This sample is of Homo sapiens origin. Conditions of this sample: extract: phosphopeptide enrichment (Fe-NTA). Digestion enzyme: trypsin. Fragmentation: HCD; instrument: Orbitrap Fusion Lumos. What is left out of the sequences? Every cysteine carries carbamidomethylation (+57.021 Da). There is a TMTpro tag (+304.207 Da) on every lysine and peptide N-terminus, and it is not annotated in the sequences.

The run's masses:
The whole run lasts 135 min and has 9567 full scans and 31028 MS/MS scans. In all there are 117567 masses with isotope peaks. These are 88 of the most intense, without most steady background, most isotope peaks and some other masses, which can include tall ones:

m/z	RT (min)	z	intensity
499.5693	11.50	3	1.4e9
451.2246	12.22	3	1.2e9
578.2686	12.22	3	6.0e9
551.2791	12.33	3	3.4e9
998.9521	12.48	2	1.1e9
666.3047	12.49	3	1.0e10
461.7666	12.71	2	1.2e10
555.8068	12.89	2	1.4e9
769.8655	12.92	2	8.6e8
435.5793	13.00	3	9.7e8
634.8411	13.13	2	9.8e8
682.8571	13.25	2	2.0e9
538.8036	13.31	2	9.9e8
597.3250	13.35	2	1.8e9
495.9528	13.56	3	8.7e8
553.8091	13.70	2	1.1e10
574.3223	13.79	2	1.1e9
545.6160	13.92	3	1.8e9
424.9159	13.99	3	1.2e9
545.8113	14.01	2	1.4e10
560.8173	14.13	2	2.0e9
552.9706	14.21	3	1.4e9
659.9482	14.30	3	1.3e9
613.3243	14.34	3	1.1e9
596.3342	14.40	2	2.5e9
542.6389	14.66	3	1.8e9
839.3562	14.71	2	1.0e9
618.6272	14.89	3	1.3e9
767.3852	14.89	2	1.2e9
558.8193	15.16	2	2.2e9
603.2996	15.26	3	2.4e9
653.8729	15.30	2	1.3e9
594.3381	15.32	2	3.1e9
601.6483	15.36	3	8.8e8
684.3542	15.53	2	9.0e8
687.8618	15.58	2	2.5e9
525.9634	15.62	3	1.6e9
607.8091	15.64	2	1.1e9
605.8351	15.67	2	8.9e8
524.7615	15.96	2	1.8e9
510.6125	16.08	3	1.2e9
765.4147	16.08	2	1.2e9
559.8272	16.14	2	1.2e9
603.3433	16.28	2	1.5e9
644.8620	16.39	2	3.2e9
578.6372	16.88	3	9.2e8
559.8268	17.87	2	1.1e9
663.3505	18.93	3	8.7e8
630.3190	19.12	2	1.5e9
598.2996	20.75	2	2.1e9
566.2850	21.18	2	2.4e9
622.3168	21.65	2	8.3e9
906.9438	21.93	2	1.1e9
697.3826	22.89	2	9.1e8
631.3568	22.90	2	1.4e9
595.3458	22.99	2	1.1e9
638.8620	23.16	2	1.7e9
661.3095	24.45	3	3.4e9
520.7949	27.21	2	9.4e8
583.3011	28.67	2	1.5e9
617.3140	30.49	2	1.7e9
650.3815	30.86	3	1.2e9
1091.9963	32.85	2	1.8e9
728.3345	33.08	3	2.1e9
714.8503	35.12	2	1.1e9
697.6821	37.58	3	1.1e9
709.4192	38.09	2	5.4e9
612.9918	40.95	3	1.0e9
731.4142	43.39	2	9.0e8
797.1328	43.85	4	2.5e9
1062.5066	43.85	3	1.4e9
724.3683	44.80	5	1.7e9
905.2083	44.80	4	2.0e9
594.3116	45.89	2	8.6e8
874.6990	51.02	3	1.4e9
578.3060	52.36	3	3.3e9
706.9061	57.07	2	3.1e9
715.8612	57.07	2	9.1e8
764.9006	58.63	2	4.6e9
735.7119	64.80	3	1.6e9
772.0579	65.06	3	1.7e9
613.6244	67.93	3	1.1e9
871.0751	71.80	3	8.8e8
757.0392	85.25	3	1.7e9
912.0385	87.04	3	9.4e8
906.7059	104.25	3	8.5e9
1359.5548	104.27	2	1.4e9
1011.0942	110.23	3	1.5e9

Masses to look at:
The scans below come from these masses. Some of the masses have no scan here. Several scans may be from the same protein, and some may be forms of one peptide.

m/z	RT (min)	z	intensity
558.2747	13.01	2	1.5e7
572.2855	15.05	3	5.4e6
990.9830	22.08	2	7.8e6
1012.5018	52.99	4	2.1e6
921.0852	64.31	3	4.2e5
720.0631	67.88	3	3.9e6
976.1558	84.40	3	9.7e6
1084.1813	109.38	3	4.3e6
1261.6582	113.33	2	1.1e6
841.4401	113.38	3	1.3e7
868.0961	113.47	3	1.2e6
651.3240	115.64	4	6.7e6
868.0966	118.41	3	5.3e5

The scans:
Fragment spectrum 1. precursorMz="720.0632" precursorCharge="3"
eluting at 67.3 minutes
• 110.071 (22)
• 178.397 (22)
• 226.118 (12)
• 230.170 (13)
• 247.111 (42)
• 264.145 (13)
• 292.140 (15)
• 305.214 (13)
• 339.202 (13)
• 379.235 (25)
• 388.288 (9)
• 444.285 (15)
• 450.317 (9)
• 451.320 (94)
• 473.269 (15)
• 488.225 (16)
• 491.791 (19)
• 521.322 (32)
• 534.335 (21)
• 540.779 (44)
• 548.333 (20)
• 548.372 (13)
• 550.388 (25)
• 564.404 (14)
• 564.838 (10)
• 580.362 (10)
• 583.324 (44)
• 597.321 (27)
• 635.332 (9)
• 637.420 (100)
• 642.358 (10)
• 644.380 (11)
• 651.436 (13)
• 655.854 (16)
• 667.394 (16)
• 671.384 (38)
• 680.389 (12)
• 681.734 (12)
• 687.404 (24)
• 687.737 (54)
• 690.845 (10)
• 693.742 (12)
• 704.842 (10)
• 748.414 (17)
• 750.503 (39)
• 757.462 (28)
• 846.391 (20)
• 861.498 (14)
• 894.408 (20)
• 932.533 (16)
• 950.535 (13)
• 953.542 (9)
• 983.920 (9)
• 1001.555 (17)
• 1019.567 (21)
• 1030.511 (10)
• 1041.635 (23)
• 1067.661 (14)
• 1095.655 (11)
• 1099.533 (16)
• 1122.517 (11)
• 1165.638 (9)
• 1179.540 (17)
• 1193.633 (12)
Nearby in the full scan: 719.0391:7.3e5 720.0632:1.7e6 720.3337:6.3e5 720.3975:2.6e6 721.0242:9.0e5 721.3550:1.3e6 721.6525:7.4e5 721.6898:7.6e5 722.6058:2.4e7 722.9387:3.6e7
Fragment ions: imm H 110.071, internal PGH 292.140, intact tag 305.214, y_5(2+) 444.285, y_1 451.320, y_7(2+) 521.322, y_2 550.388, y_8(2+) 564.838, b_4-H3PO4 635.332, y_3 637.420, b_11-H3PO4(2+) 655.854, parent-H3PO4(3+) 687.404, parent-H3PO4(3+)+i 687.737, b_11(2+) 704.842, b_5-H3PO4 748.414, y_4 750.503, b_5 846.391, b_6-H3PO4 861.498, b_7-H3PO4 932.533, b_8-H3PO4 1019.567, b_7 1030.511, y_7 1041.635, b_8-H2O 1099.533
Suggested sequence: S[+79.9663]SSSLLASPGHISVK [35%] / SSS[+79.9663]SLLASPGHISVK [25%] / SS[+79.9663]SSLLASPGHISVK [20%] / SSSS[+79.9663]LLASPGHISVK [15%]

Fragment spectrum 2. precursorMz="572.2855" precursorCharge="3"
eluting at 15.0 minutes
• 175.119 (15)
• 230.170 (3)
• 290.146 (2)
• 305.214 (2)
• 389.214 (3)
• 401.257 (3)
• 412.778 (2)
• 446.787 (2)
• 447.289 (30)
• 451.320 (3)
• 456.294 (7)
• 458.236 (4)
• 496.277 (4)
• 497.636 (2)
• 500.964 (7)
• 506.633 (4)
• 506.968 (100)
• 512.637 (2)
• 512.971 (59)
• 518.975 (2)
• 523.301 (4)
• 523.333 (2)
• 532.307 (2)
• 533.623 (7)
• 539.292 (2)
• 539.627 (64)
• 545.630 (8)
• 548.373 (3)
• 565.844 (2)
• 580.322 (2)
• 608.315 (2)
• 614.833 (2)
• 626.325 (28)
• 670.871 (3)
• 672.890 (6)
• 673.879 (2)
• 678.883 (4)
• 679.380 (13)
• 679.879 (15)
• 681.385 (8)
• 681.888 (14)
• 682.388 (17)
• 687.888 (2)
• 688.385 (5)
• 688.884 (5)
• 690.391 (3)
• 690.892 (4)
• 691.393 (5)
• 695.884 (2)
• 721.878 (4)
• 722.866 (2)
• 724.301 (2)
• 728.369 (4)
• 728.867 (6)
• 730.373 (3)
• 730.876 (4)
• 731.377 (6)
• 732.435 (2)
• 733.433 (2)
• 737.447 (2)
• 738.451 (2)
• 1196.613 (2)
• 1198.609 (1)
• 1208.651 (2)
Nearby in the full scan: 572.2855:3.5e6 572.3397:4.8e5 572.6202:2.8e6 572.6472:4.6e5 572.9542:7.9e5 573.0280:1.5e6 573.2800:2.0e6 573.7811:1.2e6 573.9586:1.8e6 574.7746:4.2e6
Fragment ions: y_1 175.119, y_2 290.146, intact tag 305.214, y_3 389.214, b_2(2+) 412.778, b_3-H3PO4(2+) 447.289, y_4-H3PO4 458.236, b_3(2+) 496.277, parent-H3PO4(3+) 539.627, b_5(2+) 580.322, b_6-H3PO4(2+) 614.833, y_6-H3PO4 626.325, b_8-H3PO4(2+) 721.878, y_6 724.301
Suggested sequence: SKS[+79.9663]PAS[+79.9663]VDR [95%]

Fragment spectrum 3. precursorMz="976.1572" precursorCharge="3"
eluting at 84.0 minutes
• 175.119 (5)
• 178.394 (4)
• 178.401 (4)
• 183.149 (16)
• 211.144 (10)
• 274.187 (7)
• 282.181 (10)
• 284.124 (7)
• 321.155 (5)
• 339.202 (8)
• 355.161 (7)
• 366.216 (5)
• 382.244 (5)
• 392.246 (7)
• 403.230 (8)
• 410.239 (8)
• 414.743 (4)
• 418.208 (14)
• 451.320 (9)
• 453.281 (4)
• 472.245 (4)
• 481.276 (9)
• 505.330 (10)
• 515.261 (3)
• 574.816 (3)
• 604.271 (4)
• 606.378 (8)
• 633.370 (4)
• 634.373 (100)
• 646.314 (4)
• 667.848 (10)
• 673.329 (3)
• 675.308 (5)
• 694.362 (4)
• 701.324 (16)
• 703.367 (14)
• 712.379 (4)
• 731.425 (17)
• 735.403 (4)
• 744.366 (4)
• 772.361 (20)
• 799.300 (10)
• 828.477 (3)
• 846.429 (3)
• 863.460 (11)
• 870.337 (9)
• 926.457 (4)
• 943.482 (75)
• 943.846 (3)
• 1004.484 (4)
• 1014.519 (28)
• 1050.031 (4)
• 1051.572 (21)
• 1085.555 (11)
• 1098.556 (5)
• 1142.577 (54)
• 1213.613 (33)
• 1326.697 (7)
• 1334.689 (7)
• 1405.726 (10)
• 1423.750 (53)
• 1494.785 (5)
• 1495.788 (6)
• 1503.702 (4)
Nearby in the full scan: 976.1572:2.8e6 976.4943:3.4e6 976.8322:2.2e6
Fragment ions: y_1 175.119, internal PL-CO 183.149, internal PL 211.144, y_2 274.187, internal APL 282.181, internal PGE 284.124, internal PLAG 339.202, internal PGEA 355.161, b_1 392.246, y_3 403.230, internal PLAGA 410.239, y_8(2+) 472.245, internal PLAGAA 481.276, b_2 505.330, a_3 606.378, b_3 634.373, y_5 646.314, y_14-H2O(2+) 703.367, y_14(2+) 712.379, b_4 731.425, b_5 828.477, y_7 846.429, y_8-NH3 926.457, y_8 943.482, y_9 1014.519, b_8-H3PO4 1051.572, y_10 1085.555, y_11 1142.577, y_12 1213.613, y_13 1326.697, b_11-H3PO4 1334.689, b_12-H3PO4 1405.726, y_14 1423.750, y_15 1494.785, y_15+i 1495.788, b_12 1503.702
Suggested sequence: SLEPPPGS[+79.9663]PGEAPLAGAAPSLQDEVR [99%]

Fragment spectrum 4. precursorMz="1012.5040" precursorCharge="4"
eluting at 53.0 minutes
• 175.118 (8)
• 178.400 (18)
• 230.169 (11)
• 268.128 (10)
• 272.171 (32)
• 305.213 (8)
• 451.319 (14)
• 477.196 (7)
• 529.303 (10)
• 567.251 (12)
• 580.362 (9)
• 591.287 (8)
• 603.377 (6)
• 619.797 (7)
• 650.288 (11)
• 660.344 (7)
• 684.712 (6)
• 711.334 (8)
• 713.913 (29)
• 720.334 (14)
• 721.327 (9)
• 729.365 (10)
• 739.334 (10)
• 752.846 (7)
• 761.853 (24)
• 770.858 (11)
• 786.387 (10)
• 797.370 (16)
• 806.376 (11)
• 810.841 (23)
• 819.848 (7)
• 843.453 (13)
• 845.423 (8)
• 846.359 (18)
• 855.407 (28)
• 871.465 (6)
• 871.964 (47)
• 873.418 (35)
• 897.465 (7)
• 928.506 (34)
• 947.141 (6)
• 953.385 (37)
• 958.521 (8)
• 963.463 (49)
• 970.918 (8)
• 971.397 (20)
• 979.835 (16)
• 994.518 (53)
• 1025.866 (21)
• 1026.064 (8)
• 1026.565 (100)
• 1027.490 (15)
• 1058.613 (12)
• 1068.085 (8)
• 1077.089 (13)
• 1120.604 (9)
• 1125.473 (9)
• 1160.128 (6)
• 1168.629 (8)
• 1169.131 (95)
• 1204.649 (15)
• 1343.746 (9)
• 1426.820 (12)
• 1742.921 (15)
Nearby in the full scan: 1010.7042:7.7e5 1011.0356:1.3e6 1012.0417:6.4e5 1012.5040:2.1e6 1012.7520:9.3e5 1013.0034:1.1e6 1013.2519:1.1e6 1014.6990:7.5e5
Fragment ions: intact tag 305.213, y_1 451.319, b_6-H2O(2+) 477.196, b_2 529.303, y_2 580.362, b_10-H3PO4(2+) 591.287, b_11-H3PO4(2+) 619.797, b_3 660.344, y_14(3+) 684.712, y_7(2+) 713.913, b_13-H3PO4(2+) 720.334, b_4-H3PO4 729.365, b_14-H3PO4(2+) 770.858, b_5-H3PO4 786.387, b_15-H3PO4(2+) 806.376, b_14-H2O(2+) 810.841, b_14(2+) 819.848, y_10(2+) 843.453, b_15-H2O(2+) 846.359, y_11(2+) 871.964, b_6-H3PO4 873.418, y_5 897.465, y_12(2+) 928.506, b_6-H2O 953.385, b_6 971.397, y_6 994.518, y_26(3+) 1025.866, y_14(2+) 1026.565, b_8-H3PO4 1027.490, y_15-H2O(2+) 1068.085, y_15(2+) 1077.089, y_16(2+) 1120.604, b_8 1125.473, y_17-H2O(2+) 1160.128, y_17(2+) 1169.131, y_18(2+) 1204.649, y_7 1426.820, y_11 1742.921
Suggested sequence: SHMS[+79.9663]GSPGPGGSNTAPSTPVIGGSDKPGMEEK with an M+1 precursor [85%] / SHMSGS[+79.9663]PGPGGSNTAPSTPVIGGSDKPGMEEK with an M+1 precursor [10%]

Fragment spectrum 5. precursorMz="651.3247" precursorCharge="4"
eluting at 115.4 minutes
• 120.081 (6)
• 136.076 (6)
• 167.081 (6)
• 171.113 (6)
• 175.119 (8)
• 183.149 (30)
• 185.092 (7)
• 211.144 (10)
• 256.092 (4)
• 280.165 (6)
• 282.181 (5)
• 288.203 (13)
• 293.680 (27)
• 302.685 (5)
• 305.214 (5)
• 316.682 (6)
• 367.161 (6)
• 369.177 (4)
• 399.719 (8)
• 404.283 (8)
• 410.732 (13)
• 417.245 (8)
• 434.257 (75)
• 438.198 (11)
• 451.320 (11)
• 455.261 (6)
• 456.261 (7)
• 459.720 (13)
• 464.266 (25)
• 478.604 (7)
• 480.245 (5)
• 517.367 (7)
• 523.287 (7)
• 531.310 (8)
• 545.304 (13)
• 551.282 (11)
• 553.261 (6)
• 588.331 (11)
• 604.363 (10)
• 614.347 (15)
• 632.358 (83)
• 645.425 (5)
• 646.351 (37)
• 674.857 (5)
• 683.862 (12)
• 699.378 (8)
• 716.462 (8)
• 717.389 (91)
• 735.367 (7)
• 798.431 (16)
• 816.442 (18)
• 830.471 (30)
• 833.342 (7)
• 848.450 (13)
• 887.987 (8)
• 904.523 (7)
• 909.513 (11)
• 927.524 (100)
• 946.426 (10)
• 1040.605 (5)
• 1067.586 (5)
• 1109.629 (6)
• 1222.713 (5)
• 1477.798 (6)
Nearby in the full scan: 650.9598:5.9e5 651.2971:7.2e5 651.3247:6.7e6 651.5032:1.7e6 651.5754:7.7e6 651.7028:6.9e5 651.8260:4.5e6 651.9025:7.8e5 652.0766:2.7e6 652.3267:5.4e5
Fragment ions: y_1 175.119, internal LP-CO 183.149, internal LP 211.144, internal PIA 282.181, y_2 288.203, intact tag 305.214, y_3 417.245, b_1 434.257, y_8-H2O(2+) 455.261, y_8(2+) 464.266, b_2 531.310, y_4 545.304, a_3 604.363, b_3-H2O 614.347, b_3 632.358, y_5 646.351, y_6-H2O 699.378, y_6 717.389, b_5-H3PO4 798.431, y_7 830.471, y_8-H2O 909.513, y_8 927.524, y_9 1040.605, y_10-H3PO4 1109.629, y_11-H3PO4 1222.713
Suggested sequence: EPTPS[+79.9663]IASDIS[+79.9663]LPIATQELR [60%] / EPTPSIAS[+79.9663]DIS[+79.9663]LPIATQELR [30%]

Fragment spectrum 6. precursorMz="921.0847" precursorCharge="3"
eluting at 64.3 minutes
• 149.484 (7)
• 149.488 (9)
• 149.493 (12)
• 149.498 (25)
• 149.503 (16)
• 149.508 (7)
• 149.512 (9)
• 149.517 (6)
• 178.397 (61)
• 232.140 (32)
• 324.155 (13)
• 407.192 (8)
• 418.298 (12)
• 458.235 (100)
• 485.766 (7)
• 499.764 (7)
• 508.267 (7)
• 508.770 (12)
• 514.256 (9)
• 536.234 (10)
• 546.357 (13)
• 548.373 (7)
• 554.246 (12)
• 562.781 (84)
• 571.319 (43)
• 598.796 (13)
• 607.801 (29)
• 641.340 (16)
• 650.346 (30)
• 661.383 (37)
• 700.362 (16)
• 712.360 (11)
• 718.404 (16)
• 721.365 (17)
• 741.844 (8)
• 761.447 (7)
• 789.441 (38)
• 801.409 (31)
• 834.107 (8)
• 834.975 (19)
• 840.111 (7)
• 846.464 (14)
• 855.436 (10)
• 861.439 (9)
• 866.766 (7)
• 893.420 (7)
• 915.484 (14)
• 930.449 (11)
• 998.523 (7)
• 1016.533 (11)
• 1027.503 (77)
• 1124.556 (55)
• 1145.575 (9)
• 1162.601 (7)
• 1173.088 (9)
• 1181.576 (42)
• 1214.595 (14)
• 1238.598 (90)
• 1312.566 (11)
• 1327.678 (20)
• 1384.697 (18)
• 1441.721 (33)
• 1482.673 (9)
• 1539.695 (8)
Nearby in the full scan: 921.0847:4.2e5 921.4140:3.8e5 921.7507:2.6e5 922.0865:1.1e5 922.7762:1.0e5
Fragment ions: y_2 232.140, internal PPE 324.155, b_1 418.298, y_4 458.235, y_9(2+) 514.256, b_3 546.357, internal PPETE 554.246, y_10(2+) 562.781, y_5 571.319, b_4 661.383, y_6 700.362, b_5 718.404, a_6 761.447, b_6 789.441, y_7 801.409, b_7 846.464, b_8-H3PO4 915.484, y_8 930.449, b_9-H3PO4 1016.533, y_9 1027.503, y_10 1124.556, b_10-H3PO4 1145.575, y_11 1181.576, y_12 1238.598, b_11-H3PO4 1312.566, b_13-H3PO4 1482.673, b_14-H3PO4 1539.695
Suggested sequence: LGADGAGS[+79.9663]TES[+79.9663]LGGPPETELPEGR [85%] / LGADGAGST[+79.9663]ES[+79.9663]LGGPPETELPEGR [15%]

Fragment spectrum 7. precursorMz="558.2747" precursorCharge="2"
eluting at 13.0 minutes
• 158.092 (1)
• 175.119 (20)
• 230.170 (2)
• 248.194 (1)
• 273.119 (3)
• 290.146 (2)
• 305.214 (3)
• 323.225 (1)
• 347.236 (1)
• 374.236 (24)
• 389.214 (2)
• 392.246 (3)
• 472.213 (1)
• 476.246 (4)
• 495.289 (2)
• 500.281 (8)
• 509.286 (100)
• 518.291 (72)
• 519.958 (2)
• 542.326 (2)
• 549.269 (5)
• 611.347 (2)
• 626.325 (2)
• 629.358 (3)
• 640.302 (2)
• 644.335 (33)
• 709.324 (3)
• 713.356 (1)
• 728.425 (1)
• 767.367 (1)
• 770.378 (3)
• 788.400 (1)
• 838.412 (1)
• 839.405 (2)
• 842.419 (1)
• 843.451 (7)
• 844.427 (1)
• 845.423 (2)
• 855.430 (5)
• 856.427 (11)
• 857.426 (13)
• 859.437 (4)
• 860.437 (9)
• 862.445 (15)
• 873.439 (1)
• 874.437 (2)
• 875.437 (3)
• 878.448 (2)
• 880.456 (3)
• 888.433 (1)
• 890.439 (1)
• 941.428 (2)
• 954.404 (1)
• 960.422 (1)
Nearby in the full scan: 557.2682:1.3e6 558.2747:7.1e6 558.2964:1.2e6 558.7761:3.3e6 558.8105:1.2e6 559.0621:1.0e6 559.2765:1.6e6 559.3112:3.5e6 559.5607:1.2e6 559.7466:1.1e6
Relative to scan 2, this peptide measures about 599.30 Da lighter. The peaks in common include scan 2's y_1, y_2 and y_3.
Fragment ions: y_1-NH3 158.092, y_1 175.119, y_2-NH3 273.119, y_2 290.146, intact tag 305.214, y_3 389.214, b_1 472.213, y_4 476.246, parent-H3PO4(2+) 509.286, b_3-H3PO4 542.326, parent-H2O(2+) 549.269, y_6-H2O 626.325, b_4-H3PO4 629.358, b_3 640.302, y_6 644.335, b_4-H2O 709.324, b_5-H3PO4 728.425, b_6-H3PO4 843.451, b_6 941.428
Suggested sequence: S[+79.9663]PASVDR [99%]

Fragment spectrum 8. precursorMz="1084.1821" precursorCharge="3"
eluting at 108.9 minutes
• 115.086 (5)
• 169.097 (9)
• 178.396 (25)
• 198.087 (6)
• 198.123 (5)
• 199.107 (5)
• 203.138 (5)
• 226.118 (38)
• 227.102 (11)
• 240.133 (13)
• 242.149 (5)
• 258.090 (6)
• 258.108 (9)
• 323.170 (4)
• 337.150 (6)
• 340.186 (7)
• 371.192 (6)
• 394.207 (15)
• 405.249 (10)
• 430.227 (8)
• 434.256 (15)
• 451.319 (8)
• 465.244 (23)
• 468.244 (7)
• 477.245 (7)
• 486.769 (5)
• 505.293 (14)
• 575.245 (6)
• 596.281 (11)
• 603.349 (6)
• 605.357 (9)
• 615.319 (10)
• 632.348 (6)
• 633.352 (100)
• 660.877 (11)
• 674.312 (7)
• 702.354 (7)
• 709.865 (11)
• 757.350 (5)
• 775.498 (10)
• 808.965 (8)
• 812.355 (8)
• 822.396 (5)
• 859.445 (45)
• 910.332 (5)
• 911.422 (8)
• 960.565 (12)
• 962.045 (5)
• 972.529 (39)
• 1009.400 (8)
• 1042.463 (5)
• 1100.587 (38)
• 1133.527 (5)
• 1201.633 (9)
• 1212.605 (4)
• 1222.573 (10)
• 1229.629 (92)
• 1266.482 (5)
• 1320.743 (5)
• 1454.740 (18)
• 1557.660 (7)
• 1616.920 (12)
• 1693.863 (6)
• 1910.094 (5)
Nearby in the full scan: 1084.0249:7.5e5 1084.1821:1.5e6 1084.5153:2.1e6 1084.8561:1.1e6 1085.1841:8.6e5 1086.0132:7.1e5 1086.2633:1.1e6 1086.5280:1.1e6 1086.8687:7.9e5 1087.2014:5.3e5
Fragment ions: internal PA 169.097, internal QP-CO 198.123, internal PE-CO 199.107, y_2 203.138, internal QP 226.118, internal PE 227.102, internal PAA 240.133, internal LQ 242.149, internal QE 258.108, internal PQP 323.170, internal PEL 340.186, internal ELQ 371.192, internal PQPA 394.207, b_1 434.256, internal PQPAA 465.244, internal QPEL 468.244, b_2 505.293, internal PGGFSE 575.245, a_3 605.357, b_3 633.352, b_5 859.445, b_6 972.529, b_7 1100.587, a_8 1201.633, b_8-NH3 1212.605, y_13 1222.573, b_8 1229.629, b_10 1454.740, y_16 1557.660, b_13 1693.863
Suggested sequence: EAQPELQEPQPAAPGT[+79.9663]PGGFSEVMGSALA [80%] / EAQPELQEPQPAAPGTPGGFS[+79.9663]EVMGSALA [5%]

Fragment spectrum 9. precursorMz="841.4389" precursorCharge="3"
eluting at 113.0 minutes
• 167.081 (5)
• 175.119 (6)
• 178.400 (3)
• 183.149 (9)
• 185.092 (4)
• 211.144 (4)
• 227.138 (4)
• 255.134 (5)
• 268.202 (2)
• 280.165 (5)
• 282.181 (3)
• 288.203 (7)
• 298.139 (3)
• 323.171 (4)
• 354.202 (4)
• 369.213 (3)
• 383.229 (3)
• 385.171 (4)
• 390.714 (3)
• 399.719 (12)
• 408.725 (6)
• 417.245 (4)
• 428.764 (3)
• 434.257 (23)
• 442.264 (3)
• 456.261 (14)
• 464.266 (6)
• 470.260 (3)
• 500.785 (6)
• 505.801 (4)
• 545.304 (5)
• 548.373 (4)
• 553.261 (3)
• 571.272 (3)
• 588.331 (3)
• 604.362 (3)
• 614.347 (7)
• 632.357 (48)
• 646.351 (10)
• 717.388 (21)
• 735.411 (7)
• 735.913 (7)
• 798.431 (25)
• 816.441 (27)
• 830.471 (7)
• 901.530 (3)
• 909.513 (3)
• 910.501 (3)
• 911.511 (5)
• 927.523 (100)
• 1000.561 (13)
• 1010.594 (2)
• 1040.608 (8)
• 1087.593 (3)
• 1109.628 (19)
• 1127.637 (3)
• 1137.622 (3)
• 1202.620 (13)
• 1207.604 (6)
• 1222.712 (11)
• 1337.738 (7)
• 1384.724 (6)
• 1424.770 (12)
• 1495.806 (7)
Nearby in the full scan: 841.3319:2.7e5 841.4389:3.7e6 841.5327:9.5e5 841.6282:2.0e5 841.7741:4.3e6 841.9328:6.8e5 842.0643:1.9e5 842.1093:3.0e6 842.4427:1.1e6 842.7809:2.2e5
Fragment ions: internal PS-H2O 167.081, y_1 175.119, internal LP-CO 183.149, internal PS 185.092, internal LP 211.144, internal PIA 282.181, y_2 288.203, internal PSIA 369.213, internal PIAT 383.229, y_3 417.245, b_1 434.257, y_8(2+) 464.266, y_4 545.304, internal PSIASD 571.272, a_3 604.362, b_3-H2O 614.347, b_3 632.357, y_5 646.351, y_6 717.388, b_5-H2O 798.431, b_5 816.441, y_7 830.471, y_8-H2O 909.513, y_8-NH3 910.501, b_6-H2O 911.511, y_8 927.523, b_7 1000.561, y_9 1040.608, b_8 1087.593, y_10-H3PO4 1109.628, b_9 1202.620, y_10 1207.604, y_11-H3PO4 1222.712, y_12-H3PO4 1337.738, b_11-H3PO4 1384.724, y_13-H3PO4 1424.770, y_14-H3PO4 1495.806
Suggested sequence: EPTPSIASDIS[+79.9663]LPIATQELR [99%]

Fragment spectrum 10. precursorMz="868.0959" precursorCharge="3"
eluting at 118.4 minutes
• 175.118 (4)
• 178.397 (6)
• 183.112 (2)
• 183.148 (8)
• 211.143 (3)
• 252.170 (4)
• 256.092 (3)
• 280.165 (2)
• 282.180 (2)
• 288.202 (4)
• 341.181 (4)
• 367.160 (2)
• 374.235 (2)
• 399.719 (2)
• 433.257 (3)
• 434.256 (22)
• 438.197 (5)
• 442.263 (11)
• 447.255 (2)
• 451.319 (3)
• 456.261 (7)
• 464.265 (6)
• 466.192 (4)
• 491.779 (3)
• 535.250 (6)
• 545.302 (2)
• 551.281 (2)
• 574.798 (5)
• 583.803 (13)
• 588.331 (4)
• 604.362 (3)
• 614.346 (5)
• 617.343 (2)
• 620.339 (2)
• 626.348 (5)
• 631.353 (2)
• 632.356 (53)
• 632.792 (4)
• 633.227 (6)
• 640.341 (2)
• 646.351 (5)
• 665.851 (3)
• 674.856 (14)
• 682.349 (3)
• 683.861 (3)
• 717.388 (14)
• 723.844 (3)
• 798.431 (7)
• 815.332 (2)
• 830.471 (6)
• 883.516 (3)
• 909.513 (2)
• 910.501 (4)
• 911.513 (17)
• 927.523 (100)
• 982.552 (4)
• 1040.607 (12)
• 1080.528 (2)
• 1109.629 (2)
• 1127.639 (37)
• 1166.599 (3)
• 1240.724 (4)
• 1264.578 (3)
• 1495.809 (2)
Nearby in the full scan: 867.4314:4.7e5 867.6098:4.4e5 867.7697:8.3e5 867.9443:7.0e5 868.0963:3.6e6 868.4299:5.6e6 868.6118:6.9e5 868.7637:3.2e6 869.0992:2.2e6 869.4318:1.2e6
Compared with scan 9, the neutral mass is about 79.97 Da heavier. The peaks in common include that scan's y_2, y_4, y_5, y_6, y_7, y_8, y_8(2+) and y_9. Shifted by that mass: scan 9's b_7 to 1080.528.
Fragment ions: y_1 175.118, internal LP-CO 183.148, internal LP 211.143, internal PIA 282.180, y_2 288.202, b_1 434.256, y_8(2+) 464.265, y_4 545.302, a_3 604.362, b_3-H2O 614.346, b_3 632.356, y_5 646.351, y_6 717.388, b_5-H3PO4 798.431, y_7 830.471, y_8-H2O 909.513, y_8-NH3 910.501, b_6-H3PO4 911.513, y_8 927.523, b_7-H3PO4 982.552, y_9 1040.607, b_7 1080.528, y_10-H2O 1109.629, y_10 1127.639, y_11 1240.724, b_9-H3PO4 1264.578, y_14-H3PO4 1495.809
Suggested sequence: EPTPS[+79.9663]IAS[+79.9663]DISLPIATQELR [95%] / EPT[+79.9663]PSIAS[+79.9663]DISLPIATQELR [5%]

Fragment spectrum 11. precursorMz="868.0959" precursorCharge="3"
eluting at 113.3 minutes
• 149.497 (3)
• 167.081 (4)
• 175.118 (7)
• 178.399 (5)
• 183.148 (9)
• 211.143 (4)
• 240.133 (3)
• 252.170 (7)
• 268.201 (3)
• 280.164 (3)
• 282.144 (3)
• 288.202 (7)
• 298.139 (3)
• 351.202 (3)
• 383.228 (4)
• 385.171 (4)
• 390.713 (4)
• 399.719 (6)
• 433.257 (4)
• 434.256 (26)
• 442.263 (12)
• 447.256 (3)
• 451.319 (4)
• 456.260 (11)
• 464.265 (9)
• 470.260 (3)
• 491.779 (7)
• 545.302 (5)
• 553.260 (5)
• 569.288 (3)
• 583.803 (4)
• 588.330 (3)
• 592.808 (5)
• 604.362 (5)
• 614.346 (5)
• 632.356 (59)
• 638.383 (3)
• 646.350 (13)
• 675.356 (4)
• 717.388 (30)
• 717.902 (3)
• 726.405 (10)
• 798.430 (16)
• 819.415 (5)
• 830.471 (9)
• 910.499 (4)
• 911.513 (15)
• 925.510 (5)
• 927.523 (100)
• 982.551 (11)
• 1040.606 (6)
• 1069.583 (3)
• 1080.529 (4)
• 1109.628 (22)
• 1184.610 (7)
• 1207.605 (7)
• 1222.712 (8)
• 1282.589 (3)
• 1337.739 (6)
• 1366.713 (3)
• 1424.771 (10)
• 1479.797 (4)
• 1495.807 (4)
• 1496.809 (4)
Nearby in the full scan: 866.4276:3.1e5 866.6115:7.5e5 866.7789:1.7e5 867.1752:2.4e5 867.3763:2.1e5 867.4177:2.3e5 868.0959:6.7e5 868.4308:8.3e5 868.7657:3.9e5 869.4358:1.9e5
The same precursor as scan 10, but 5 min earlier. A modification may sit on another residue here, which would move the fragments between the two sites. Shared peaks include scan 10's y_2, y_4, y_5, y_6, y_7, y_8, y_8(2+) and y_9.
Fragment ions: y_1 175.118, internal LP-CO 183.148, internal LP 211.143, y_2 288.202, internal PIAT 383.228, b_1 434.256, y_8(2+) 464.265, y_4 545.302, a_3 604.362, b_3-H2O 614.346, b_3 632.356, y_5 646.350, y_6 717.388, b_5-H3PO4 798.430, y_7 830.471, y_8-NH3 910.499, b_6-H3PO4 911.513, y_8 927.523, b_7-H3PO4 982.551, y_9 1040.606, b_8-H3PO4 1069.583, b_7 1080.529, y_10-H3PO4 1109.628, b_9-H3PO4 1184.610, y_10 1207.605, y_11-H3PO4 1222.712, b_9 1282.589, y_12-H3PO4 1337.739, y_13-H3PO4 1424.771, y_14-H3PO4 1495.807, y_14-H3PO4+i 1496.809
Suggested sequence: EPTPS[+79.9663]IASDIS[+79.9663]LPIATQELR [95%]

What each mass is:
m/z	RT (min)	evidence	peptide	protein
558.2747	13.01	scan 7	S[+79.9663]PASVDR	SRSF5
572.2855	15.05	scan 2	SKS[+79.9663]PAS[+79.9663]VDR	SRSF5
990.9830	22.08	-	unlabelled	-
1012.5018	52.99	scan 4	SHMS[+79.9663]GSPGPGGSNTAPSTPVIGGSDKPGMEEK with an M+1 precursor (site uncertain)	ESYT2
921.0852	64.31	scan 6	LGADGAGS[+79.9663]TES[+79.9663]LGGPPETELPEGR (site uncertain)	CCDC88B
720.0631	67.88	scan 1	S[+79.9663]SSSLLASPGHISVK (site uncertain)	ESYT2
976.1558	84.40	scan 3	SLEPPPGS[+79.9663]PGEAPLAGAAPSLQDEVR	CCDC88B
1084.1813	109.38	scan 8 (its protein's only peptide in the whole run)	EAQPELQEPQPAAPGT[+79.9663]PGGFSEVMGSALA (site uncertain)	DUS1L (rests on one peptide)
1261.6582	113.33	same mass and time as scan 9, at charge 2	EPTPSIASDIS[+79.9663]LPIATQELR	ESYT2
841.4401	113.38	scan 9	EPTPSIASDIS[+79.9663]LPIATQELR	ESYT2
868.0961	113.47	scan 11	EPTPS[+79.9663]IASDIS[+79.9663]LPIATQELR	ESYT2
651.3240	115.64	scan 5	EPTPS[+79.9663]IASDIS[+79.9663]LPIATQELR (site uncertain)	ESYT2
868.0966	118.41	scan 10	EPTPS[+79.9663]IAS[+79.9663]DISLPIATQELR (site uncertain)	ESYT2

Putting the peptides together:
- Scans 1, 4, 5, 9, 10 and 11: 3 peptides of Extended synaptotagmin-2 (ESYT2, A0FGR8). These scans cover residues 688-719 and 736-770 of its 921 residues.
- Scans 2 and 7: 2 peptides of Serine/arginine-rich splicing factor 5 (SRSF5, Q13243). These scans cover residues 248-256 of its 272 residues.
- Scans 3 and 6: 2 peptides of Coiled-coil domain-containing protein 88B (CCDC88B, A6NC98). These scans cover residues 429-454 and 1338-1361 of its 1476 residues.